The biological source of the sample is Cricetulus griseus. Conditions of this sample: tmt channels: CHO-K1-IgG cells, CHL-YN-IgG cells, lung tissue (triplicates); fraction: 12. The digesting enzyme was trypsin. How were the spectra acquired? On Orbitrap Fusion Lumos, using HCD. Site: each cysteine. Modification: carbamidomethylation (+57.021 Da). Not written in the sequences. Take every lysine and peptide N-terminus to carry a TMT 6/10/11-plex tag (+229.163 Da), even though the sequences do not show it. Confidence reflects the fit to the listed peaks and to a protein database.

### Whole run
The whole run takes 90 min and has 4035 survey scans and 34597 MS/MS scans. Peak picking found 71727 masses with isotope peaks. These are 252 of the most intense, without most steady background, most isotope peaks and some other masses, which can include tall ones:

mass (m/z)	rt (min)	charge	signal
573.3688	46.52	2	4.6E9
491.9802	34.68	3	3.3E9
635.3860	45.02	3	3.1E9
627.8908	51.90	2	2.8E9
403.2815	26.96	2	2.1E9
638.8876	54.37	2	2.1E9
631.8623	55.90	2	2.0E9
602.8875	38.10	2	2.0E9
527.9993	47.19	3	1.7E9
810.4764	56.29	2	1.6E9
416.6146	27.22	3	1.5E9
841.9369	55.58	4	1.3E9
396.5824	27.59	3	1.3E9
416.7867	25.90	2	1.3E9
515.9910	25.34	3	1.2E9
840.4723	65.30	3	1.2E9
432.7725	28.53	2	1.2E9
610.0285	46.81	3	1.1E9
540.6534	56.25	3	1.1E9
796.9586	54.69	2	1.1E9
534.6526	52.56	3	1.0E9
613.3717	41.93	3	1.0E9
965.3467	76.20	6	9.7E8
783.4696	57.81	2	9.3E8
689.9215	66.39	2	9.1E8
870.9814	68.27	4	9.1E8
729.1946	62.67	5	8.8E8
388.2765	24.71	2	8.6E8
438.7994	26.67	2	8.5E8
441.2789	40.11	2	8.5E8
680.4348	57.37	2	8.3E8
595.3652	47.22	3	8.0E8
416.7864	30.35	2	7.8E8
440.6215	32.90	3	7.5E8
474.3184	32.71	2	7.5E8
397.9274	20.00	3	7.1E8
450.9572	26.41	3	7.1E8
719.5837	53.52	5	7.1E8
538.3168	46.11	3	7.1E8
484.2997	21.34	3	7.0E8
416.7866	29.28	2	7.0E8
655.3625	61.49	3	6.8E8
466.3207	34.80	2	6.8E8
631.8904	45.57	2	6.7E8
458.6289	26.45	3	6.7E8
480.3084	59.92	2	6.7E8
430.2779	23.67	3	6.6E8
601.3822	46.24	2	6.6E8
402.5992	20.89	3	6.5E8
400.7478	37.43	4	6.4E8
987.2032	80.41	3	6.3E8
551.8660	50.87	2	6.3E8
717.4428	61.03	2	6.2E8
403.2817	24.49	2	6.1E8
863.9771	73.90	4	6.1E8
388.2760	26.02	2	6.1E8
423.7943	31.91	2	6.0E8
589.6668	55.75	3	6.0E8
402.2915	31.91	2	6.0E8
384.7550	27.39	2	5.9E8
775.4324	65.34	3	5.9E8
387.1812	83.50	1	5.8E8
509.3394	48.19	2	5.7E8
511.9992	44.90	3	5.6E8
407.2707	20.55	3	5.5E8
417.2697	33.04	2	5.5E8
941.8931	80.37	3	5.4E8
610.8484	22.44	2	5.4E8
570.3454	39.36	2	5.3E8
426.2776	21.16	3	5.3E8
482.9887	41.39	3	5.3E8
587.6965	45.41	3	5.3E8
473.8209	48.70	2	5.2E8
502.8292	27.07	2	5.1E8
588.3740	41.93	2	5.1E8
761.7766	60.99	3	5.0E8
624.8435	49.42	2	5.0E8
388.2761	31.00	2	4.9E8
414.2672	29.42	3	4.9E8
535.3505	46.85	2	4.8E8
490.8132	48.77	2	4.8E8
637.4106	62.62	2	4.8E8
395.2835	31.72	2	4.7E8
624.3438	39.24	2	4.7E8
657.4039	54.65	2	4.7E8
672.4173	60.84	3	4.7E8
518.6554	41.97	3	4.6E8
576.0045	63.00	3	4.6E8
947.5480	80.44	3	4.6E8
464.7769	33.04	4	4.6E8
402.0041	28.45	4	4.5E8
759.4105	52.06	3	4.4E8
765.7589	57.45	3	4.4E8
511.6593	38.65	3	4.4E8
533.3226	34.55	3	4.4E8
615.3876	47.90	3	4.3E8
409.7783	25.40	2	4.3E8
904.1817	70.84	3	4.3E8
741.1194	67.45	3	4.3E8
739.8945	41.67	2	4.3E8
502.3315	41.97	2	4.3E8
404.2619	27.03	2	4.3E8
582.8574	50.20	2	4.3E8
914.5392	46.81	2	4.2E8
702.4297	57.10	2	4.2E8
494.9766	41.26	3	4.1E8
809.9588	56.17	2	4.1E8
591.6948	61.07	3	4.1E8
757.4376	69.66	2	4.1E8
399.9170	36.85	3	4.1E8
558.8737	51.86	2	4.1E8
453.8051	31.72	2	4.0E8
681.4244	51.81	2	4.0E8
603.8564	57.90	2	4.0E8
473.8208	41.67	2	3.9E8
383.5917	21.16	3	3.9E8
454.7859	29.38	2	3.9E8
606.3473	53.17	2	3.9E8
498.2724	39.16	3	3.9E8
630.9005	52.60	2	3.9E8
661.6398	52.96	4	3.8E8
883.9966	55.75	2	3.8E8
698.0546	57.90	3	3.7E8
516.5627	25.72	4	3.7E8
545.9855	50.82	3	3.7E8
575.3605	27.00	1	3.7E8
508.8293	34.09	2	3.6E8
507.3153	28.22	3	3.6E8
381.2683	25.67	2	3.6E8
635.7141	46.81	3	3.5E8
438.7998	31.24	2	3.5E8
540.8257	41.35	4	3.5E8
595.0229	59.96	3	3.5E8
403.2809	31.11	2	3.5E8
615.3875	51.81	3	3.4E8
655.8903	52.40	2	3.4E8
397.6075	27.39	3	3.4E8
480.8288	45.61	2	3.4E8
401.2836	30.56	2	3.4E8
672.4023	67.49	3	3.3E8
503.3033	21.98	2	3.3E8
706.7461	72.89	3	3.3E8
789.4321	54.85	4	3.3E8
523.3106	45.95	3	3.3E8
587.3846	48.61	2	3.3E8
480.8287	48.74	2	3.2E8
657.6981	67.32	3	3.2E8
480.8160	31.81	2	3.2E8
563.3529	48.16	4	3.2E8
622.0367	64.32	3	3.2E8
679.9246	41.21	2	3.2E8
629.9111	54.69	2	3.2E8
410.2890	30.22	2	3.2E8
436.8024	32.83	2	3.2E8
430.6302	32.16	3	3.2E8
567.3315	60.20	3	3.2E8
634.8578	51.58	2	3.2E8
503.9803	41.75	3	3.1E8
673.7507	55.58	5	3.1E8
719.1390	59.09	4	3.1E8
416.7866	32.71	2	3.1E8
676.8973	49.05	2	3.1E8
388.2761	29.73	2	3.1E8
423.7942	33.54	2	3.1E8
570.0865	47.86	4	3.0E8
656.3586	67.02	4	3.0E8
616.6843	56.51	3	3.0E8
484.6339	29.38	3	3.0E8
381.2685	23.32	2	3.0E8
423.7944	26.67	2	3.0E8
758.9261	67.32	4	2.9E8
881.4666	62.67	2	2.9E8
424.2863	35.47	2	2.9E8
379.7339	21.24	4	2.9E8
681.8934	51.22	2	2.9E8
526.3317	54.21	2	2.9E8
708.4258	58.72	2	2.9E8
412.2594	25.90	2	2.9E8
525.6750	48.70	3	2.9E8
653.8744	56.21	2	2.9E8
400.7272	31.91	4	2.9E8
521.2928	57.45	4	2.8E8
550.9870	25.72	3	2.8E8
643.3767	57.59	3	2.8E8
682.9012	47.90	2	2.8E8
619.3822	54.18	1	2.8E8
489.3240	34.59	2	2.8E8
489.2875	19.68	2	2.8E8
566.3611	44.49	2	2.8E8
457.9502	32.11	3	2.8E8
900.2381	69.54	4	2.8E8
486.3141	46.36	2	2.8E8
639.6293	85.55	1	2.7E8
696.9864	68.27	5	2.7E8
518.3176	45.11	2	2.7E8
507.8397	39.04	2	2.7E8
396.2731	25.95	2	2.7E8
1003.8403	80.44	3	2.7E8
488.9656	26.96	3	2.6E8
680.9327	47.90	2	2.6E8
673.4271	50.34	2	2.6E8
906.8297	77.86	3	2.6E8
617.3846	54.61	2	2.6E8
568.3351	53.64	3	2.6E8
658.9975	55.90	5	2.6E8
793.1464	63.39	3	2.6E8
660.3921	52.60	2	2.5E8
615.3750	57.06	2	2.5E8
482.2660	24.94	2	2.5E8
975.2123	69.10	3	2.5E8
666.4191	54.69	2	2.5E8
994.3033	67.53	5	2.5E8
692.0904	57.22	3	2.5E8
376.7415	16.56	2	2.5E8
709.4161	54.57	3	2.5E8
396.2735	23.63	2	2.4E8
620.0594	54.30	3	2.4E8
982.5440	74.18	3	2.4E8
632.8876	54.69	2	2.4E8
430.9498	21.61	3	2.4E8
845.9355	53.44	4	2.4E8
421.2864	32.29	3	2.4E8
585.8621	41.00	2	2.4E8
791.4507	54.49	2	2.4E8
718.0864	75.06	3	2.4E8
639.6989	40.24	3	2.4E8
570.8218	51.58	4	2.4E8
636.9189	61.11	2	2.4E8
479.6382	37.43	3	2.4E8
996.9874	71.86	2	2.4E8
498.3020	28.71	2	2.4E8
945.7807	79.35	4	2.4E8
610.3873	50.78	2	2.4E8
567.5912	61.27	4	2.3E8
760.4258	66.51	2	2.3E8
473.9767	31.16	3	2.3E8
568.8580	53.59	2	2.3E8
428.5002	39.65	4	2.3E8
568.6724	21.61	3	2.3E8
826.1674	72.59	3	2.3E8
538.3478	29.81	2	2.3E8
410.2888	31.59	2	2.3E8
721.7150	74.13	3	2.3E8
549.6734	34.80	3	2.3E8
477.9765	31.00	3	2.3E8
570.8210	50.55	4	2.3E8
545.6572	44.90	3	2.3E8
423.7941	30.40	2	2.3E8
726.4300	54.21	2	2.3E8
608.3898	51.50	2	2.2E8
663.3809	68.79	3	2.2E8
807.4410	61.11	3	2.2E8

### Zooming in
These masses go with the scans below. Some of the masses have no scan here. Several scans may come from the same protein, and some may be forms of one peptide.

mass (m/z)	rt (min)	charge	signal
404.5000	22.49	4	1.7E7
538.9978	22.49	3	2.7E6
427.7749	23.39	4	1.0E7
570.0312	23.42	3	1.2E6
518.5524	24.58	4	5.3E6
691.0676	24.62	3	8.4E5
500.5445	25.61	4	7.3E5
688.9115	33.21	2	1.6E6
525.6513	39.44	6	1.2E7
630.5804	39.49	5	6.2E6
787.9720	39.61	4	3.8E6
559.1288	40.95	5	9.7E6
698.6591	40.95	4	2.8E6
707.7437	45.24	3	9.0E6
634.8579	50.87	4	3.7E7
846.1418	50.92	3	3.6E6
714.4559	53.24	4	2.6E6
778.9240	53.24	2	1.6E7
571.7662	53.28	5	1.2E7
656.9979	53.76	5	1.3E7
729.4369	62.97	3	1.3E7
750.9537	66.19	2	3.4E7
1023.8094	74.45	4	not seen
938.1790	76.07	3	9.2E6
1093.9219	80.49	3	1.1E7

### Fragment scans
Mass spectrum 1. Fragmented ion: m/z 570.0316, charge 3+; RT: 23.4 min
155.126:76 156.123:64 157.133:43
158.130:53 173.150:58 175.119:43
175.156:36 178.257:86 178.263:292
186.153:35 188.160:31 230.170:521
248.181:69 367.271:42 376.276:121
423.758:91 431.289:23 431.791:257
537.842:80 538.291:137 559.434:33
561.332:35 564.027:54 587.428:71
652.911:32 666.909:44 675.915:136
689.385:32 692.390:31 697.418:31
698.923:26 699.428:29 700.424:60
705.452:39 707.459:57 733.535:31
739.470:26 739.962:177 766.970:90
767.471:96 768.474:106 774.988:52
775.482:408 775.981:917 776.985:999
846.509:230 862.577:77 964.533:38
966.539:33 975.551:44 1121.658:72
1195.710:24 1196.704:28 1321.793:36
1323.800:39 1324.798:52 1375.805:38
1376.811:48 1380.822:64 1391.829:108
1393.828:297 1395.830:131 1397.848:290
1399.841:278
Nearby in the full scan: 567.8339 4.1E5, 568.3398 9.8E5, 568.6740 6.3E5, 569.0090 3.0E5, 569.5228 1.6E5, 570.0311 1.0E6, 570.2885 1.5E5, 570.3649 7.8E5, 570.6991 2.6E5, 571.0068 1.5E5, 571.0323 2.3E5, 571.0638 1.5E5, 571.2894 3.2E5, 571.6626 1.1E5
Match: KGSDEKK
Conf.: 0.95
Other possibilities: -
Marked peaks: intact tag (230.170), y2++ (367.271), y1 (376.276), b4++ (423.758), y3++ (431.791), a1 (559.434), y6++ (561.332), prec-H2O+++ (564.027), b1 (587.428), b6++ (666.909), y2 (733.535), b4 (846.509), y3 (862.577), b5 (975.551), y6 (1121.658)

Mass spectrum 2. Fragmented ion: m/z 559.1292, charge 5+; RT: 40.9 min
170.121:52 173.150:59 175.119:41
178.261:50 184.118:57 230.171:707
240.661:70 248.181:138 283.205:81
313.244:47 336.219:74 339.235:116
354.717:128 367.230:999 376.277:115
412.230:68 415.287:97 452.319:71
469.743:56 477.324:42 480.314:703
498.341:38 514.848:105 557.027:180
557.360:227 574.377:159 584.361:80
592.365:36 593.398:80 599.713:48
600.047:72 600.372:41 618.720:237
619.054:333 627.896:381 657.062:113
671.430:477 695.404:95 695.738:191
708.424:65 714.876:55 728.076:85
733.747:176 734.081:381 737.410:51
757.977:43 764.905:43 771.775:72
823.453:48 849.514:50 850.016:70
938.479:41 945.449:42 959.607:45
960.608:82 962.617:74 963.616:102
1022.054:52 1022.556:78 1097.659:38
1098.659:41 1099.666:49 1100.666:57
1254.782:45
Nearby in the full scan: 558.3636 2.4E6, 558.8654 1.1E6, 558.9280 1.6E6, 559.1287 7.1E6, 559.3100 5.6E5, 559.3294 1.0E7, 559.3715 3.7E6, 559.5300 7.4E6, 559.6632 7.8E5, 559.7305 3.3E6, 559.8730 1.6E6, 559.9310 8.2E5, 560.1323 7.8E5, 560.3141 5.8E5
Match: HLLDDDGQGKPEKPPTK
Conf.: 0.99
Other possibilities: -
Marked peaks: b1++ (184.118), intact tag (230.171), b2++ (240.661), y4++ (336.219), a1 (339.235), b4++ (354.717), b1 (367.230), y1 (376.277), b5++ (412.230), int. GK (415.287), a2 (452.319), b6++ (469.743), y2 (477.324), b2 (480.314), y5++ (514.848), y9+++ (557.027), y9+++ 13C (557.360), y3 (574.377), int. KPE (584.361), b3 (593.398), y10+++ (599.713), y10+++ 13C (600.047), int. GQGK (600.372), y11+++ (618.720), y11+++ 13C (619.054), y7++ (627.896), y12+++ (657.062), y4 (671.430), y13+++ (695.404), y13+++ 13C (695.738), b4 (708.424), y14+++ (733.747), y14+++ 13C (734.081), b5 (823.453), b6 (938.479), y7 (1254.782)

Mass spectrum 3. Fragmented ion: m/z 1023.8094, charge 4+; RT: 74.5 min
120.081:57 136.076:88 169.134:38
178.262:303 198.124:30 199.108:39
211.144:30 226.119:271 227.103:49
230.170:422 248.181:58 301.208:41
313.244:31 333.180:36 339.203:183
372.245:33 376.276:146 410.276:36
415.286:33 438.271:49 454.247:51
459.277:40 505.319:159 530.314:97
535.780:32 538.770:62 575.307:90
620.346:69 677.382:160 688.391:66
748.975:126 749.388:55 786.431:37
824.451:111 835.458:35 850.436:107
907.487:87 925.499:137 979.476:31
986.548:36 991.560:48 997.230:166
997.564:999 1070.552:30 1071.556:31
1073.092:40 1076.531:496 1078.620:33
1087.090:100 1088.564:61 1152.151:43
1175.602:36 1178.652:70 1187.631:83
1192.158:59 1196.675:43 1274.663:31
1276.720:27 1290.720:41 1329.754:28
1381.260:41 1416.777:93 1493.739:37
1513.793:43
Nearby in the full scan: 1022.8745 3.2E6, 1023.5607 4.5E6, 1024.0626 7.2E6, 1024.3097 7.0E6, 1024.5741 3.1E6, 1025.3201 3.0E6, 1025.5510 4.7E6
Match: AASAFFTYVSLNQEGKPLPVPQLVPETEDEK
Conf.: 0.99
Other possibilities: -
Marked peaks: immonium F (120.081), immonium Y (136.076), intact tag (230.170), b1 (301.208), int. PQL (339.203), b2 (372.245), y1 (376.276), int. VPQL (438.271), b3 (459.277), y2 (505.319), b4 (530.314), y7++ (538.770), y3 (620.346), b5 (677.382), y4 (749.388), b6 (824.451), y5 (850.436), b7-H2O (907.487), b7 (925.499), y6 (979.476), b8-H2O (1070.552), b8-H2O 13C (1071.556), y7 (1076.531), b16++ (1087.090), b8 (1088.564), y8 (1175.602), b9 (1187.631), b18++ (1192.158), b10 (1274.663), y11 (1513.793)

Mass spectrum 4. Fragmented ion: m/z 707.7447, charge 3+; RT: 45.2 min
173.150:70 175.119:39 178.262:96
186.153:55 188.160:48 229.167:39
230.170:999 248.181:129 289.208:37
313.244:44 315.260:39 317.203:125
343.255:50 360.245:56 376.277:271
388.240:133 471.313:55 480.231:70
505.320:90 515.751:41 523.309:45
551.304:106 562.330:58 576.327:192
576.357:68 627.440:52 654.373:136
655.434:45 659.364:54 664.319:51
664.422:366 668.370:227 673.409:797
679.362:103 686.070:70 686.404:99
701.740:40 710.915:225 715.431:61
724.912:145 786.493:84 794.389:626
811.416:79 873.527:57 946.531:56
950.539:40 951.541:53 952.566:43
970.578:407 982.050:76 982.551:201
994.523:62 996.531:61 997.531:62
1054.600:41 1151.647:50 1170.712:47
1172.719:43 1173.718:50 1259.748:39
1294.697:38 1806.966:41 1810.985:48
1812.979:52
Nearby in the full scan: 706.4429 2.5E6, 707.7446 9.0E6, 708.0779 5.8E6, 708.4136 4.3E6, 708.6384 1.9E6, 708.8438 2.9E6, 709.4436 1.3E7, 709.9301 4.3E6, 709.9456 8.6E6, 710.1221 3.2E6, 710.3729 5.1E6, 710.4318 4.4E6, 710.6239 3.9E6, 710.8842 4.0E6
Match: SAYQDKPSLPAEK
Conf.: 0.99
Other possibilities: -
Marked peaks: intact tag (230.170), a1 (289.208), b1 (317.203), a2 (360.245), y1 (376.277), b2 (388.240), y2 (505.320), a3 (523.309), b3 (551.304), b6++ (576.327), y3 (576.357), int. KPSL (655.434), b8-H2O++ (659.364), y8++ (664.422), b8++ (668.370), y4 (673.409), b4 (679.362), prec-H2O+++ (701.740), b9++ (724.912), y5 (786.493), b5 (794.389), y6 (873.527), y7-H2O (952.566), y7 (970.578), b6 (1151.647)

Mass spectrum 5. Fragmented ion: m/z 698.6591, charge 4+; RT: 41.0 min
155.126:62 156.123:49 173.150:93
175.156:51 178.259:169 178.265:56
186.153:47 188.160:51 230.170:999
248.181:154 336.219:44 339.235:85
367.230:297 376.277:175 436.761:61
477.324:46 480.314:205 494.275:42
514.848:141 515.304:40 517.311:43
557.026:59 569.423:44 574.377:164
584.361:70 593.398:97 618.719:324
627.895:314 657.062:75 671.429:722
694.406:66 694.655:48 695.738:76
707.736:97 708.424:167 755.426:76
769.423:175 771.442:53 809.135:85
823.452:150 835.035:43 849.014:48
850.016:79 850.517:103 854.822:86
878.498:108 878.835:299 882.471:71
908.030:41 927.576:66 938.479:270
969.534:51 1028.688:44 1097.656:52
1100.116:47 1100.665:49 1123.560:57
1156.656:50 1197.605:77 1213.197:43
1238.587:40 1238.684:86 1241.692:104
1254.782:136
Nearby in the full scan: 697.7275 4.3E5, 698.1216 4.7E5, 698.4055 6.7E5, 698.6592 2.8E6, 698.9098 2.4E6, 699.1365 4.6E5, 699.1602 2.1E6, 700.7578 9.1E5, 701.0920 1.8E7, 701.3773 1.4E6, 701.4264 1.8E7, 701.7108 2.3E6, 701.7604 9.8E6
Same neutral mass as scan 2, in a different charge state and at about the same time. Shared peaks include scan 2's y4, y4++, y5++, y7, y7++, y9+++, y11+++ and y12+++.
Match: HLLDDDGQGKPEKPPTK
Conf.: 0.99
Other possibilities: -
Marked peaks: intact tag (230.170), y4++ (336.219), a1 (339.235), b1 (367.230), y1 (376.277), y2 (477.324), b2 (480.314), y5++ (514.848), y9+++ (557.026), y3 (574.377), int. KPE (584.361), b3 (593.398), y11+++ (618.719), y7++ (627.895), y12+++ (657.062), y4 (671.429), prec-NH3++++ (694.406), prec-NH3++++ 13C (694.655), b13+++ (707.736), b4 (708.424), b10++ (769.423), y15+++ (771.442), y16+++ (809.135), b5 (823.452), y9++ (835.035), b12++ (882.471), y11++ (927.576), b6 (938.479), y5 (1028.688), y14++ (1100.116), b8 (1123.560), y15++ (1156.656), y16++ (1213.197), y7 (1254.782)

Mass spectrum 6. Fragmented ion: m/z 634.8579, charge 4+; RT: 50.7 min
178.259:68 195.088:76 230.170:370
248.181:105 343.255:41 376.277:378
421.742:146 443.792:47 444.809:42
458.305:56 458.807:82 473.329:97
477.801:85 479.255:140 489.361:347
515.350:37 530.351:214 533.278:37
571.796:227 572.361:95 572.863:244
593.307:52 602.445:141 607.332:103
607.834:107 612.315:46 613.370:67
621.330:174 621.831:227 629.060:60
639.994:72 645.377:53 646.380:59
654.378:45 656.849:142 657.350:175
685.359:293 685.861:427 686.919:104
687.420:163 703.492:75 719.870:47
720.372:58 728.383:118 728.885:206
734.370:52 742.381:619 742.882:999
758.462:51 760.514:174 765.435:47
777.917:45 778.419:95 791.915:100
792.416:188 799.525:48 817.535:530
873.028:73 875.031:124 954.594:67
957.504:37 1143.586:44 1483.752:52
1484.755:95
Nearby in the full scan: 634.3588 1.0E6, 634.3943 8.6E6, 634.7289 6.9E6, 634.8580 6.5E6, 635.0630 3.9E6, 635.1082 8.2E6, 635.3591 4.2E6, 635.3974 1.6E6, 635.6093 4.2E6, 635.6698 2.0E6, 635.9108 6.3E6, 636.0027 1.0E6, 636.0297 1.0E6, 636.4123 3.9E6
Match: IMRPDDANVAGNVHGGTILK
Conf.: 0.99
Other possibilities: -
Marked peaks: int. HG (195.088), intact tag (230.170), b1 (343.255), y1 (376.277), b5++ (421.742), y7++ (477.801), b6++ (479.255), y2 (489.361), b8++ (571.796), y3 (602.445), b3-NH3 (613.370), b9++ (621.330), b9++ 13C (621.831), b10++ (656.849), b10++ 13C (657.350), b11++ (685.359), b11++ 13C (685.861), y4 (703.492), b12++ (742.381), b12++ 13C (742.882), y5 (760.514), b13++ (791.915), b13++ 13C (792.416), y6-H2O (799.525), y6 (817.535), y7 (954.594), b6 (957.504), b12 (1483.752)

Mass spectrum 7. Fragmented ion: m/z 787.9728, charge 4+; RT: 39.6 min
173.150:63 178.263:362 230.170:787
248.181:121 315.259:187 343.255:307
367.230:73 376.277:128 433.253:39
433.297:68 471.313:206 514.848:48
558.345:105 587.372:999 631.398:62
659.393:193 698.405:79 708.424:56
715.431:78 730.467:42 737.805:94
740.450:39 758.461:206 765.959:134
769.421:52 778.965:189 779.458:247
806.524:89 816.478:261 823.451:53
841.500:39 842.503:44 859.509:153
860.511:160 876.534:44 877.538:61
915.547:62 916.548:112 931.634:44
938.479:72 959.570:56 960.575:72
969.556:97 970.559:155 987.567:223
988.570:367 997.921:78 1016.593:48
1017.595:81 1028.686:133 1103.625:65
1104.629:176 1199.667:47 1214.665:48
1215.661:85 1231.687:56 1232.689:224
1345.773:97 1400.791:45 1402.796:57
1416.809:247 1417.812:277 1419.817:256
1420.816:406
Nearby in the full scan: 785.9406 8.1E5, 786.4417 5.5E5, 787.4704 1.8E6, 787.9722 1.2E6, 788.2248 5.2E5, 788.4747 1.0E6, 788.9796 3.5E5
Relative to scan 2, the neutral mass is about 357.25 Da heavier. The peaks in common include that scan's b1, b4, b5, b6 and y1. Moved by the same mass, divided by the ion's charge: scan 2's y3 to 931.634 (y4 here), y4 to 1028.686 (y5 here), y4++ to 514.848 (y5++ here), y7++ to 806.524 (y8++ here), y11+++ to 737.805 (y12+++ here).
Match: HLLDDDGQGKPEKPPTKK
Conf.: 0.90
Other possibilities: -
Marked peaks: intact tag (230.170), b1 (367.230), y1 (376.277), y5++ (514.848), b4 (708.424), y12+++ (737.805), b10++ (769.421), y8++ (806.524), b5 (823.451), y4 (931.634), b6 (938.479), y5 (1028.686), b16-H2O++ (1199.667)

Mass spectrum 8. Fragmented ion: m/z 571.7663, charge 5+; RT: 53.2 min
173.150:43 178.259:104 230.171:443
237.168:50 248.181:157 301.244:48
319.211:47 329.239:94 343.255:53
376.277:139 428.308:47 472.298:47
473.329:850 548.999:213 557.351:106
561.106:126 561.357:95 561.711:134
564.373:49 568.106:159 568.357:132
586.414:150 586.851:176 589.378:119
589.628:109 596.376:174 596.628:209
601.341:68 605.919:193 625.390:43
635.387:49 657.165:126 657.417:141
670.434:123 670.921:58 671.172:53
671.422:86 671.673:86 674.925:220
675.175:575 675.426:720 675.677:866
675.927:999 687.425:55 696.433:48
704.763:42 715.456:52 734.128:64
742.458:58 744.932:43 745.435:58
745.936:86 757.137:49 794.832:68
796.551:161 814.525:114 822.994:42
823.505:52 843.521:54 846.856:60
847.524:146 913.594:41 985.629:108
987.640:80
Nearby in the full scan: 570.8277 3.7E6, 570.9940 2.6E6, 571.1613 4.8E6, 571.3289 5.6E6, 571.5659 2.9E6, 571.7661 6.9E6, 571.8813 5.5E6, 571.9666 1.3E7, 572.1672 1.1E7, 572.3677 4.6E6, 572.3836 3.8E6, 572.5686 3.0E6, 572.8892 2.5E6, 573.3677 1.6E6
Match: LEEVKDKDGKPLLPK
Conf.: 0.99
Other possibilities: -
Marked peaks: intact tag (230.171), y2++ (237.168), b1 (343.255), y1 (376.277), b2 (472.298), y2 (473.329), b8+++ (548.999), y9+++ (561.711), prec-NH3^5 (568.357), y3 (586.414), b6++ (586.851), b3 (601.341), y7++ (605.919), b12+++ (757.137), b13+++ (794.832), y5 (796.551), b8++ (822.994)

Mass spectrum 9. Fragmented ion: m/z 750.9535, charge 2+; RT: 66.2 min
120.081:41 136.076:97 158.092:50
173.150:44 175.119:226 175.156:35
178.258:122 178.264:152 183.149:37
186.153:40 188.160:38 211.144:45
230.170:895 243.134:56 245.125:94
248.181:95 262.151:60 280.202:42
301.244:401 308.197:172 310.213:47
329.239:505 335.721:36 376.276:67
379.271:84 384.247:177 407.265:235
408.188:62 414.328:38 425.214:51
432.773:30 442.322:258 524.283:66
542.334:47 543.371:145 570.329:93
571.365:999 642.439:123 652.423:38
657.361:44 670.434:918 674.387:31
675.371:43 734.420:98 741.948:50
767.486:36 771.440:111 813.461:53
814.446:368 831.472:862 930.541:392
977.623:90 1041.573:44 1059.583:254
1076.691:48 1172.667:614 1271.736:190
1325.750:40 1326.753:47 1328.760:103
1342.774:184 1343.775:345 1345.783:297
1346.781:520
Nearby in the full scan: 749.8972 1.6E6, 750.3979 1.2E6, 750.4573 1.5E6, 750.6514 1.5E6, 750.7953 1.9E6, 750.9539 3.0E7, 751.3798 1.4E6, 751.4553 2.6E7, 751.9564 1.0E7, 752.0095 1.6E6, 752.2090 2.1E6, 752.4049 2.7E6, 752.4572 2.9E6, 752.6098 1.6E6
Match: VLEVPPIVYSR
Conf.: 0.99
Other possibilities: -
Marked peaks: immonium Y (136.076), y1-NH3 (158.092), y1 (175.119), int. PI-CO (183.149), int. PI (211.144), intact tag (230.170), int. LE (243.134), y2-NH3 (245.125), y2 (262.151), a1 (301.244), int. PPI (308.197), int. PIV (310.213), b1 (329.239), int. VPPI (407.265), y3-NH3 (408.188), a2 (414.328), y3 (425.214), b2 (442.322), y4 (524.283), a3 (543.371), int. PPIVY (570.329), b3 (571.365), a4 (642.439), b4-H2O (652.423), int. PPIVYS (657.361), b4 (670.434), y6 (734.420), prec-H2O++ (741.948), b5 (767.486), y7-H2O (813.461), y7-NH3 (814.446), y7 (831.472), y8 (930.541), b7 (977.623), y9-H2O (1041.573), y9 (1059.583), b8 (1076.691), y10 (1172.667)

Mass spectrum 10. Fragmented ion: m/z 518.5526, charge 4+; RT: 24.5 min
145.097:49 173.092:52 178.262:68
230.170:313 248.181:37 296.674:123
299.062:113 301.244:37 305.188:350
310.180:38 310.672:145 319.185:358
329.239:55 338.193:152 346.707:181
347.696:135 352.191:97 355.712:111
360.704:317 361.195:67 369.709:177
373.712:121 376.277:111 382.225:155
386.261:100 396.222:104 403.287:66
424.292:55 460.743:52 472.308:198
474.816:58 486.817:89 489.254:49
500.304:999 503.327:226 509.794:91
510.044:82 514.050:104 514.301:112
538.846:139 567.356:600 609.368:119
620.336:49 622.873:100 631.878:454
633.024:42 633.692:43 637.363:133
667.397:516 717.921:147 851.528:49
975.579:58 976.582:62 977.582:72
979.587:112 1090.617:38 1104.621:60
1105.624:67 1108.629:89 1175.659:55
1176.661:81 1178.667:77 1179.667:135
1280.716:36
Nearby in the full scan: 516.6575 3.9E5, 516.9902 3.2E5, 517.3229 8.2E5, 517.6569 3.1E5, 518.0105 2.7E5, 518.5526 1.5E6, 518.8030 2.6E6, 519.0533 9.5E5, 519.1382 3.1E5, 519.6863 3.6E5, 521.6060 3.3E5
Match: VGNHTAEGAGTNKK
Conf.: 0.99
Other possibilities: -
Marked peaks: int. TA-CO (145.097), int. TA (173.092), intact tag (230.170), a1 (301.244), b4-H2O++ (310.180), b4-NH3++ (310.672), b4++ (319.185), b1 (329.239), b5-H2O++ (360.704), b5-NH3++ (361.195), b5++ (369.709), y1 (376.277), b2 (386.261), b6-H2O++ (396.222), y3++ (424.292), b7-H2O++ (460.743), a3 (472.308), y4++ (474.816), b8-H2O++ (489.254), b3 (500.304), y5++ (503.327), prec-H2O++++ (514.050), prec-NH3++++ (514.301), y6++ (538.846), y7++ (567.356), a4 (609.368), b4-NH3 (620.336), y8-H2O++ (622.873), y8++ (631.878), b4 (637.363), y9++ (667.397), y10++ (717.921)

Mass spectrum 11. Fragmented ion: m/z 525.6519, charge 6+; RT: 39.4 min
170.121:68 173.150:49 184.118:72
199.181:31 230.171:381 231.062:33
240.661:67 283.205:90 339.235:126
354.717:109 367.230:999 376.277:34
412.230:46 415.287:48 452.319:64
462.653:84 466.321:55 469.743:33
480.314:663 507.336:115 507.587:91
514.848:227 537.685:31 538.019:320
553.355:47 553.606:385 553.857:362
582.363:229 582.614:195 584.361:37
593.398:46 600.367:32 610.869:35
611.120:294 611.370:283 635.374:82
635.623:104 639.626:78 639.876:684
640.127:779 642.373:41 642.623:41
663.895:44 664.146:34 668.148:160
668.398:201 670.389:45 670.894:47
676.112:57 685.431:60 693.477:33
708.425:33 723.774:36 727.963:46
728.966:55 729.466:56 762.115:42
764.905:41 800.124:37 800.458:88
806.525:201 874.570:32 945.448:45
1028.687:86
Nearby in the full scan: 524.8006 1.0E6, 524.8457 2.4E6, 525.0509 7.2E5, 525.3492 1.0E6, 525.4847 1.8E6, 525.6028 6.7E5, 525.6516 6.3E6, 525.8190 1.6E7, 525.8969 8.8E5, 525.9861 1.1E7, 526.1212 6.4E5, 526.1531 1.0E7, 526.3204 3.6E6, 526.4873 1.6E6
Same neutral mass as scan 7, in a different charge state and at about the same time. The peaks in common include that scan's b1, b4, y1, y5, y5++ and y8++.
Match: HLLDDDGQGKPEKPPTKK
Conf.: 0.99
Other possibilities: -
Marked peaks: b1++ (184.118), intact tag (230.171), b2++ (240.661), a1 (339.235), b4++ (354.717), b1 (367.230), y1 (376.277), b5++ (412.230), a2 (452.319), y6+++ (462.653), y4++ (466.321), b6++ (469.743), b2 (480.314), y5++ (514.848), y8+++ (538.019), int. KPE (584.361), b3 (593.398), int. GQGK (600.367), y10+++ (676.112), y6++ (693.477), b4 (708.425), y8++ (806.525), y5 (1028.687)

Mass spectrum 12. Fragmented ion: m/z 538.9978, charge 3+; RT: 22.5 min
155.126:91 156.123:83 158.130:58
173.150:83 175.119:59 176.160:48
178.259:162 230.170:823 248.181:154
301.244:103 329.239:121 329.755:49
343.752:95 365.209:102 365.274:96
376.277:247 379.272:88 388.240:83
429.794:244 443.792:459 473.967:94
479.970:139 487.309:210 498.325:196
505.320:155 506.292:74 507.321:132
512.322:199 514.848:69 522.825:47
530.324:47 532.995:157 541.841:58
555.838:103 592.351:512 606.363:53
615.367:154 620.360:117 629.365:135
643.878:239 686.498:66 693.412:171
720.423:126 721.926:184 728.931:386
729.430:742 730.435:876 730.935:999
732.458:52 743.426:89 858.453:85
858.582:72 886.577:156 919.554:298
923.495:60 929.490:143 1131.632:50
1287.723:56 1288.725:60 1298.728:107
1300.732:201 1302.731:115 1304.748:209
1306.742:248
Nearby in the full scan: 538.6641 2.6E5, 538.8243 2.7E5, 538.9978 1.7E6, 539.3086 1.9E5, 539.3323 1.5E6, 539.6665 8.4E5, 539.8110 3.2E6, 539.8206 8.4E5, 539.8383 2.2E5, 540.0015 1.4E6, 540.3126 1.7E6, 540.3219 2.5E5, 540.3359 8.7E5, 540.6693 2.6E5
Match: VKAEHSEK
Conf.: 0.99
Other possibilities: -
Marked peaks: intact tag (230.170), a1 (301.244), b1 (329.239), b2++ (343.752), y4++ (365.209), y1 (376.277), b3++ (379.272), b4++ (443.792), y2-H2O (487.309), y2 (505.320), b5++ (512.322), prec-H2O+++ (532.995), b6++ (555.838), y3 (592.351), b7++ (620.360), y7++ (643.878), b2 (686.498), y5 (858.453), a4 (858.582), b4 (886.577), y6 (929.490)

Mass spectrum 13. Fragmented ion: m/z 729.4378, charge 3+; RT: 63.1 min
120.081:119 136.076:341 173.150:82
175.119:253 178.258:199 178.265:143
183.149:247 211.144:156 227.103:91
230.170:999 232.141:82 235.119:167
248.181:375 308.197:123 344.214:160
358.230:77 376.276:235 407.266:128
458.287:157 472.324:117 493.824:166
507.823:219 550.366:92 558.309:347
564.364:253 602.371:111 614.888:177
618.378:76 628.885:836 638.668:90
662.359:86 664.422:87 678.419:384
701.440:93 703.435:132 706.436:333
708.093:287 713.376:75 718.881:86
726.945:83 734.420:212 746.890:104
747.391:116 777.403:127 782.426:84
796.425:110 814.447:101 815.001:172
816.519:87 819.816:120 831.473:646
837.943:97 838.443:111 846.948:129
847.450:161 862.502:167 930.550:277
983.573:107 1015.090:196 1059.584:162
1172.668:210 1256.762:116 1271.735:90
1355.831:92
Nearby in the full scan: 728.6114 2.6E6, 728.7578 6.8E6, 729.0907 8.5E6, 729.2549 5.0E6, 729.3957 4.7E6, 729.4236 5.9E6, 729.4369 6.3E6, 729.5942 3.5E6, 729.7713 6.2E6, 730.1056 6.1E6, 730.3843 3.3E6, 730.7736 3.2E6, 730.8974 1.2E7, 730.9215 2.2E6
Relative to scan 9, this peptide measures about 685.40 Da heavier. The peaks in common include that scan's y1, y6, y7, y8, y9 and y10. Shifted by that mass: scan 9's b3 to 1256.762 (b7 here), b4 to 1355.831 (b8 here).
Match: NVDKVLEVPPIVYSR
Conf.: 0.99
Other possibilities: -
Marked peaks: immonium Y (136.076), y1 (175.119), int. PI-CO (183.149), int. PI (211.144), intact tag (230.170), int. PPI (308.197), b1 (344.214), int. VPPI (407.266), b4++ (458.287), b5++ (507.823), b3 (558.309), b6++ (564.364), b7++ (628.885), b8++ (678.419), b9++ (726.945), y6 (734.420), y7-NH3 (814.447), y12++ (815.001), y7 (831.473), y8 (930.550), y9 (1059.584), y10 (1172.668), b7 (1256.762), y11 (1271.735), b8 (1355.831)

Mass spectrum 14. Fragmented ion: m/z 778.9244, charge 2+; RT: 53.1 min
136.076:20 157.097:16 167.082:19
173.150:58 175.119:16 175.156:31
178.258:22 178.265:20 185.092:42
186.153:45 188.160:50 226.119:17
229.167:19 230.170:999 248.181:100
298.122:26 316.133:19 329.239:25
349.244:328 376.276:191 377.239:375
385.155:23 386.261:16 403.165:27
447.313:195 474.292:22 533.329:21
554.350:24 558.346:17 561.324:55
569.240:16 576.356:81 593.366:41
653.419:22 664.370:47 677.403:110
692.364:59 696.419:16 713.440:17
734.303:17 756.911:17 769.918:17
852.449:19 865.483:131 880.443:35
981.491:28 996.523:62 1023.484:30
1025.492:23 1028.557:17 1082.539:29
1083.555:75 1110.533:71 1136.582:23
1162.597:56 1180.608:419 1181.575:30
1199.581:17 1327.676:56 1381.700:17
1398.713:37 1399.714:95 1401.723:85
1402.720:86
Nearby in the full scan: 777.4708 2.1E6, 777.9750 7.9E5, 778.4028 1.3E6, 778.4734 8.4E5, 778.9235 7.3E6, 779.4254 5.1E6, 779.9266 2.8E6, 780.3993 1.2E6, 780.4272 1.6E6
Match: FPSMSTTEAK
Conf.: 0.99
Other possibilities: -
Marked peaks: int. PS-CO (157.097), int. PS-H2O (167.082), int. PS (185.092), intact tag (230.170), int. PSM-H2O (298.122), int. PSM (316.133), a1 (349.244), y1 (376.276), b1 (377.239), int. PSMS (403.165), y2 (447.313), b2 (474.292), a3 (533.329), y3-H2O (558.346), b3 (561.324), y3 (576.356), a4 (664.370), y4 (677.403), b4 (692.364), prec-H2O++ (769.918), a6 (852.449), y6 (865.483), b6 (880.443), b7 (981.491), y7 (996.523), a8 (1082.539), y8 (1083.555), b8 (1110.533), y9-H2O (1162.597), y9 (1180.608), b9 (1181.575)

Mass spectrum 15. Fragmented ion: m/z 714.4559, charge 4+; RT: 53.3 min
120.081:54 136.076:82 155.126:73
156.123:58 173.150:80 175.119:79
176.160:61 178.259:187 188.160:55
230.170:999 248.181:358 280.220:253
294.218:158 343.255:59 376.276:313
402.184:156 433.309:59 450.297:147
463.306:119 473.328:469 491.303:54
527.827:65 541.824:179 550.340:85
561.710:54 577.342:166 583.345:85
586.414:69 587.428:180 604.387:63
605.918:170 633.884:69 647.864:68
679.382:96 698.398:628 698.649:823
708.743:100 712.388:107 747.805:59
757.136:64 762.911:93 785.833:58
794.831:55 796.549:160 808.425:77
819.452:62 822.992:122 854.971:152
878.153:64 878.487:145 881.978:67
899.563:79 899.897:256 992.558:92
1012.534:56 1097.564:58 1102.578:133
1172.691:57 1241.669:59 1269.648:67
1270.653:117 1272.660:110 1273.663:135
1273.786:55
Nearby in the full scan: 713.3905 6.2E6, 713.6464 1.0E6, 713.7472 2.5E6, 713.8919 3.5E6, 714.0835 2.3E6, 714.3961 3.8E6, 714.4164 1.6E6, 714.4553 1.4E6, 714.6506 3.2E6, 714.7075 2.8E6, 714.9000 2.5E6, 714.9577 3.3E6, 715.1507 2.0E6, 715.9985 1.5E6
The same neutral mass as scan 8, at another charge and at about the same time. Shared peaks include that scan's b12+++, b13+++, y1, y2, y3, y5, y7++ and y9+++.
Match: LEEVKDKDGKPLLPK
Conf.: 0.99
Other possibilities: -
Marked peaks: intact tag (230.170), b1 (343.255), y1 (376.276), y2 (473.328), y9+++ (561.710), y3 (586.414), y7++ (605.918), b12+++ (757.136), b13+++ (794.831), y5 (796.549), b8++ (822.992), b6 (1172.691)

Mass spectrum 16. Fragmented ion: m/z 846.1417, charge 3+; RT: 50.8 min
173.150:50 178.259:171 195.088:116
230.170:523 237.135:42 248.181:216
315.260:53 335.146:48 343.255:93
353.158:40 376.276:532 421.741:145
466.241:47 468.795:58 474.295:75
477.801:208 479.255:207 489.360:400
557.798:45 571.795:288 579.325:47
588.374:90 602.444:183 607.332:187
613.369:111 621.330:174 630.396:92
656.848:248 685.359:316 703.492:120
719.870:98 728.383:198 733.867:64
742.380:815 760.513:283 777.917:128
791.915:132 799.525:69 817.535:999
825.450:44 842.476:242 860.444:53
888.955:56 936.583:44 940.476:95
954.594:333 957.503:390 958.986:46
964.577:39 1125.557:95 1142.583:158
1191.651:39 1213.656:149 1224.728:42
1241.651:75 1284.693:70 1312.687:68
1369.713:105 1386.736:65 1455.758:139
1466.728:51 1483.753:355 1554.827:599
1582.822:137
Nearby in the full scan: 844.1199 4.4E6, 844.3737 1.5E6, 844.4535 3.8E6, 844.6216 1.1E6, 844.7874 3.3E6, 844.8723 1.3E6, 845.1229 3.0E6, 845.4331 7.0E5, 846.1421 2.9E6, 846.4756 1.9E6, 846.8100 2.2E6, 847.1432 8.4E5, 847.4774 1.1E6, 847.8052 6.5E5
The same neutral mass as scan 6, at another charge and at about the same time. Recurring here: scan 6's y1, y2, y3, y4, y5, y6, y7 and y7++.
Match: IMRPDDANVAGNVHGGTILK
Conf.: 0.99
Other possibilities: -
Marked peaks: int. HG (195.088), intact tag (230.170), int. VH (237.135), a1 (315.260), b1 (343.255), int. HGGT (353.158), y1 (376.276), b5++ (421.741), y7-H2O++ (468.795), b2 (474.295), y7++ (477.801), b6++ (479.255), y2 (489.360), b8++ (571.795), y3 (602.444), b3-NH3 (613.369), b9++ (621.330), b3 (630.396), b10++ (656.848), b11++ (685.359), y4 (703.492), b12-NH3++ (733.867), b12++ (742.380), y5 (760.513), b13++ (791.915), y6-H2O (799.525), y6 (817.535), b5-NH3 (825.450), b5 (842.476), b14++ (860.444), b15++ (888.955), y7-H2O (936.583), b6-NH3 (940.476), y7 (954.594), b6 (957.503), b17-H2O++ (958.986), b8-NH3 (1125.557), b8 (1142.583), a9 (1213.656), y10 (1224.728), b9 (1241.651), a10 (1284.693), b10 (1312.687), b11 (1369.713), a12 (1455.758), b12-NH3 (1466.728), b12 (1483.753), a13 (1554.827), b13 (1582.822)

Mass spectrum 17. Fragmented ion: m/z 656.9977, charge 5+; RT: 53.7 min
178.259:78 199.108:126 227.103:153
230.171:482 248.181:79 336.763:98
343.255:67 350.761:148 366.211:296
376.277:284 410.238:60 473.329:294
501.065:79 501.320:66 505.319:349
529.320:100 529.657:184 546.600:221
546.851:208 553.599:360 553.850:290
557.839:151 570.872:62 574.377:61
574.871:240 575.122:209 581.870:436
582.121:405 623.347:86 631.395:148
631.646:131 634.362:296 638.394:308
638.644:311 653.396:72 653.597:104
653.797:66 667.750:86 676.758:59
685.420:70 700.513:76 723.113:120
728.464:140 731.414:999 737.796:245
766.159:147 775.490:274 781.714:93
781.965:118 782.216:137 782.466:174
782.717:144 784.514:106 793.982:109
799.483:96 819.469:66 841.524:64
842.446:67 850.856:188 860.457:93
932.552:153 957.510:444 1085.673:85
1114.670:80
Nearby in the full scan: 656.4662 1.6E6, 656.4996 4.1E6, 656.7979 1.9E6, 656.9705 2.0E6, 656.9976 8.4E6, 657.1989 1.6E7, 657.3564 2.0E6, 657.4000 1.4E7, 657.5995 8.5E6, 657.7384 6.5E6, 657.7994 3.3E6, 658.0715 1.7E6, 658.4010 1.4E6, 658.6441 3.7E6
Match: LKPAMDKDGKPLLPEPEEK
Conf.: 0.99
Other possibilities: -
Marked peaks: int. PE-CO (199.108), int. PE (227.103), intact tag (230.171), b1 (343.255), b2++ (350.761), y4++ (366.211), y1 (376.277), y2 (505.319), b8+++ (529.657), b6++ (557.839), y3 (634.362), prec-H2O^5 (653.396), prec-NH3^5 (653.597), prec-NH3^5 13C (653.797), b10+++ (667.750), b2 (700.513), y4 (731.414), b12+++ (737.796), b13+++ (775.490), b8++ (793.982), y5-H2O (842.446), b15+++ (850.856), y5 (860.457), y6 (957.510), b6 (1114.670)

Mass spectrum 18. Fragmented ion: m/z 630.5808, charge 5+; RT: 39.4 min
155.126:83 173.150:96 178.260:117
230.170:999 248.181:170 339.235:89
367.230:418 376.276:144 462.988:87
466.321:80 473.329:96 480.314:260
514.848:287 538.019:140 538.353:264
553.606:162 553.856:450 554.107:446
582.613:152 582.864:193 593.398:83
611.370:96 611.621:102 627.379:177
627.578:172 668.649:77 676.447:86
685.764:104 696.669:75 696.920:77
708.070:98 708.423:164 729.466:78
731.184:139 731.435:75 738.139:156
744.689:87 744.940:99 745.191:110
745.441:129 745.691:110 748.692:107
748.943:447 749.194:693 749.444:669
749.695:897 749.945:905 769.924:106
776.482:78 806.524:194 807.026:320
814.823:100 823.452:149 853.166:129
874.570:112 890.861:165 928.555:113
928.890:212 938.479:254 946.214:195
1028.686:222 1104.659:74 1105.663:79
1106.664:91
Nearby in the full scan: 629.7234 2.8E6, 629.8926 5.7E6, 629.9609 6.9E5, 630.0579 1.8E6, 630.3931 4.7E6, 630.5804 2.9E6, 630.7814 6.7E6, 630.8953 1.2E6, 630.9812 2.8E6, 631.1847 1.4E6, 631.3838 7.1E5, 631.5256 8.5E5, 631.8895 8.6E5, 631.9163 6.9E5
Same neutral mass as scan 11, in a different charge state and at about the same time. Shared peaks include scan 11's b3, b4, y1, y4++, y5, y5++, y8++ and y8+++.
Match: HLLDDDGQGKPEKPPTKK
Conf.: 0.99
Other possibilities: -
Marked peaks: intact tag (230.170), a1 (339.235), b1 (367.230), y1 (376.276), y4++ (466.321), b2 (480.314), y5++ (514.848), y8+++ (538.019), y8+++ 13C (538.353), b3 (593.398), b4 (708.423), y8++ (806.524), y8++ 13C (807.026), b5 (823.452), b6 (938.479), y5 (1028.686)

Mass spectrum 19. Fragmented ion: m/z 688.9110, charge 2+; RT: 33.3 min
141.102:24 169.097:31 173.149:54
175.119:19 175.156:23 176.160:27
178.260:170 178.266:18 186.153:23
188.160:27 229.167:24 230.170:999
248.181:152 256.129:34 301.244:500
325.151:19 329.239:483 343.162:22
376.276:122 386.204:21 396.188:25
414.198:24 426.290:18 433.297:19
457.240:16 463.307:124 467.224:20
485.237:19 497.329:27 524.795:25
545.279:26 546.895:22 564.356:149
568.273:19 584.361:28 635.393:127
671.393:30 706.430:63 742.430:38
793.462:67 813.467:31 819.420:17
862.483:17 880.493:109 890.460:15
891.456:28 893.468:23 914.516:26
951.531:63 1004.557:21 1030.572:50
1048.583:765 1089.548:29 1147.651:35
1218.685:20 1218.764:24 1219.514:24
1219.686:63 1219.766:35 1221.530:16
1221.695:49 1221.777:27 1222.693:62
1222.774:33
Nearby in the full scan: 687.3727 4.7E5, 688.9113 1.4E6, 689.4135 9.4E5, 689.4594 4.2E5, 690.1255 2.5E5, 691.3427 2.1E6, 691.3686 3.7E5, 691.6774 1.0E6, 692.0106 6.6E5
Match: VPASSAATSK
Conf.: 0.99
Other possibilities: -
Marked peaks: int. PA-CO (141.102), int. PA (169.097), intact tag (230.170), int. PAS (256.129), a1 (301.244), b1 (329.239), int. PASS (343.162), y1 (376.276), int. PASSA (414.198), b2 (426.290), y2 (463.307), int. PASSAA (485.237), b3 (497.329), y9++ (524.795), y3 (564.356), b4 (584.361), y4 (635.393), b5 (671.393), y5 (706.430), b6 (742.430), y6 (793.462), b7 (813.467), y7-H2O (862.483), y7 (880.493), b8 (914.516), y8 (951.531), y9-H2O (1030.572), y9 (1048.583)

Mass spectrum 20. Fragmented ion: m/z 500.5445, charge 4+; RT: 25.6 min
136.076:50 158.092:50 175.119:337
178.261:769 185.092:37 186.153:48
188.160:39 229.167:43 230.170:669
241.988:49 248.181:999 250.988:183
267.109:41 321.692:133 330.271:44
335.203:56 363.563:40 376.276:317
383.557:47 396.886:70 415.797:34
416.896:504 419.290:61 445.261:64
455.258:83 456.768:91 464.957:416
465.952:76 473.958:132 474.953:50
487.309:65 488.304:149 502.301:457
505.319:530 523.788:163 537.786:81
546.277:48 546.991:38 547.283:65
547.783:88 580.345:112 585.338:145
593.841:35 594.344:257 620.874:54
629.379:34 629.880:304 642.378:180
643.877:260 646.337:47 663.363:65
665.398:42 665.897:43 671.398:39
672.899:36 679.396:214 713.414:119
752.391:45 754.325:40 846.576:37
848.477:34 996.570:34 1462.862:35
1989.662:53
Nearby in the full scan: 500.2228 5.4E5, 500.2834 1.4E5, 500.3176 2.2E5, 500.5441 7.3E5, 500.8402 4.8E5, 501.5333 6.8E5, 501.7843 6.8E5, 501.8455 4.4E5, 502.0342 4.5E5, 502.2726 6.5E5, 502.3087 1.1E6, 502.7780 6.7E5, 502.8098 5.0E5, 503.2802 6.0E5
Match: SQSNKPSVAHEK
Conf.: 0.99
Other possibilities: -
Marked peaks: intact tag (230.170), y3++ (321.692), y1 (376.276), b2 (445.261), y2-H2O (487.309), b5++ (502.301), y2 (505.319), b7-H2O++ (585.338), b7++ (594.344), y3 (642.378), b8++ (643.877), b4 (646.337), b9++ (679.396), y4 (713.414), y7 (996.570)

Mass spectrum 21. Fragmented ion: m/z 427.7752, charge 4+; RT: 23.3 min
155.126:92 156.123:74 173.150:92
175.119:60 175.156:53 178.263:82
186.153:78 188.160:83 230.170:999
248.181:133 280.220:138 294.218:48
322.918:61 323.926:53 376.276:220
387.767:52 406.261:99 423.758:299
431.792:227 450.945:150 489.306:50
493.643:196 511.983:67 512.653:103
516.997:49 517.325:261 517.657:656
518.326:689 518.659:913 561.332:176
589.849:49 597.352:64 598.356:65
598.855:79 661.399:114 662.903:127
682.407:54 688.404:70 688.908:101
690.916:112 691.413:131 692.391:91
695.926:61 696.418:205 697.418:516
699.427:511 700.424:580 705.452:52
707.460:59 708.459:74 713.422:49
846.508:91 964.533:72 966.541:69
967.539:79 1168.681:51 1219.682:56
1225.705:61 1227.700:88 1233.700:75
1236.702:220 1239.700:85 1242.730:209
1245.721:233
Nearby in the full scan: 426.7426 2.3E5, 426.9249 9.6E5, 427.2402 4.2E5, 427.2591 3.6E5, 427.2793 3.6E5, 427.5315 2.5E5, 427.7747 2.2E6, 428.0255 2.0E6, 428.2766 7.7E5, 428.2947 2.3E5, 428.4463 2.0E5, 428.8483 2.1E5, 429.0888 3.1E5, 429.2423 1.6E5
The same neutral mass as scan 1, at another charge and at about the same time. Shared peaks include scan 1's b4, b4++, y1, y3++ and y6++.
Match: KGSDEKK
Conf.: 0.90
Other possibilities: -
Marked peaks: intact tag (230.170), b1++ (294.218), y1 (376.276), b4++ (423.758), y3++ (431.792), y4++ (489.306), y6++ (561.332), b4 (846.508)

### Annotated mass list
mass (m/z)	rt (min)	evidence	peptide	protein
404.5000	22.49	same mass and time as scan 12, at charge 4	VKAEHSEK	Cast
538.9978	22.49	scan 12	VKAEHSEK	Cast
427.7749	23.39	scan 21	KGSDEKK	Cast
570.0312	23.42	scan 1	KGSDEKK	Cast
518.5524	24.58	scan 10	VGNHTAEGAGTNKK	Stau1
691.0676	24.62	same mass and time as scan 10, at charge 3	VGNHTAEGAGTNKK	Stau1
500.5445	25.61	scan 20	SQSNKPSVAHEK	Cast
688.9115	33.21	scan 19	VPASSAATSK	Cast
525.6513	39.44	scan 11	HLLDDDGQGKPEKPPTKK	Cast
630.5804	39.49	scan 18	HLLDDDGQGKPEKPPTKK	Cast
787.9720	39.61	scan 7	HLLDDDGQGKPEKPPTKK	Cast
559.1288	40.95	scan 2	HLLDDDGQGKPEKPPTK	Cast
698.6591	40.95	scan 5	HLLDDDGQGKPEKPPTK	Cast
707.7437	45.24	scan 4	SAYQDKPSLPAEK	Cast
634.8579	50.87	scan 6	IMRPDDANVAGNVHGGTILK	Acot7
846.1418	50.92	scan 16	IMRPDDANVAGNVHGGTILK	Acot7
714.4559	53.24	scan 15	LEEVKDKDGKPLLPK	Cast
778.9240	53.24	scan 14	FPSMSTTEAK	Cast
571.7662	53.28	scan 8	LEEVKDKDGKPLLPK	Cast
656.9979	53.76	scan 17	LKPAMDKDGKPLLPEPEEK	Cast
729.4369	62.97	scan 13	NVDKVLEVPPIVYSR	Acot7
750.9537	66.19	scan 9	VLEVPPIVYSR	Acot7
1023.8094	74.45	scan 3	AASAFFTYVSLNQEGKPLPVPQLVPETEDEK	Acot7
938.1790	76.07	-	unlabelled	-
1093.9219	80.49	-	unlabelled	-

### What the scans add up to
- Scans 1, 2, 4, 5, 7, 8, 11, 12, 14, 15, 17, 18, 19, 20 and 21: 10 peptides of Calpastatin (Cast, A0A9J7FIS5). These scans cover residues 42-48, 71-90, 120-131, 424-442, 462-474, 565-579, 681-688 and 702-719 of its 791 residues.
- Scans 3, 6, 9, 13 and 16: 4 peptides of Cytosolic acyl coenzyme A thioester hydrolase (Acot7, A0A8C2LKR1). These scans cover residues 59-78, 169-183 and 325-355 of its 380 residues.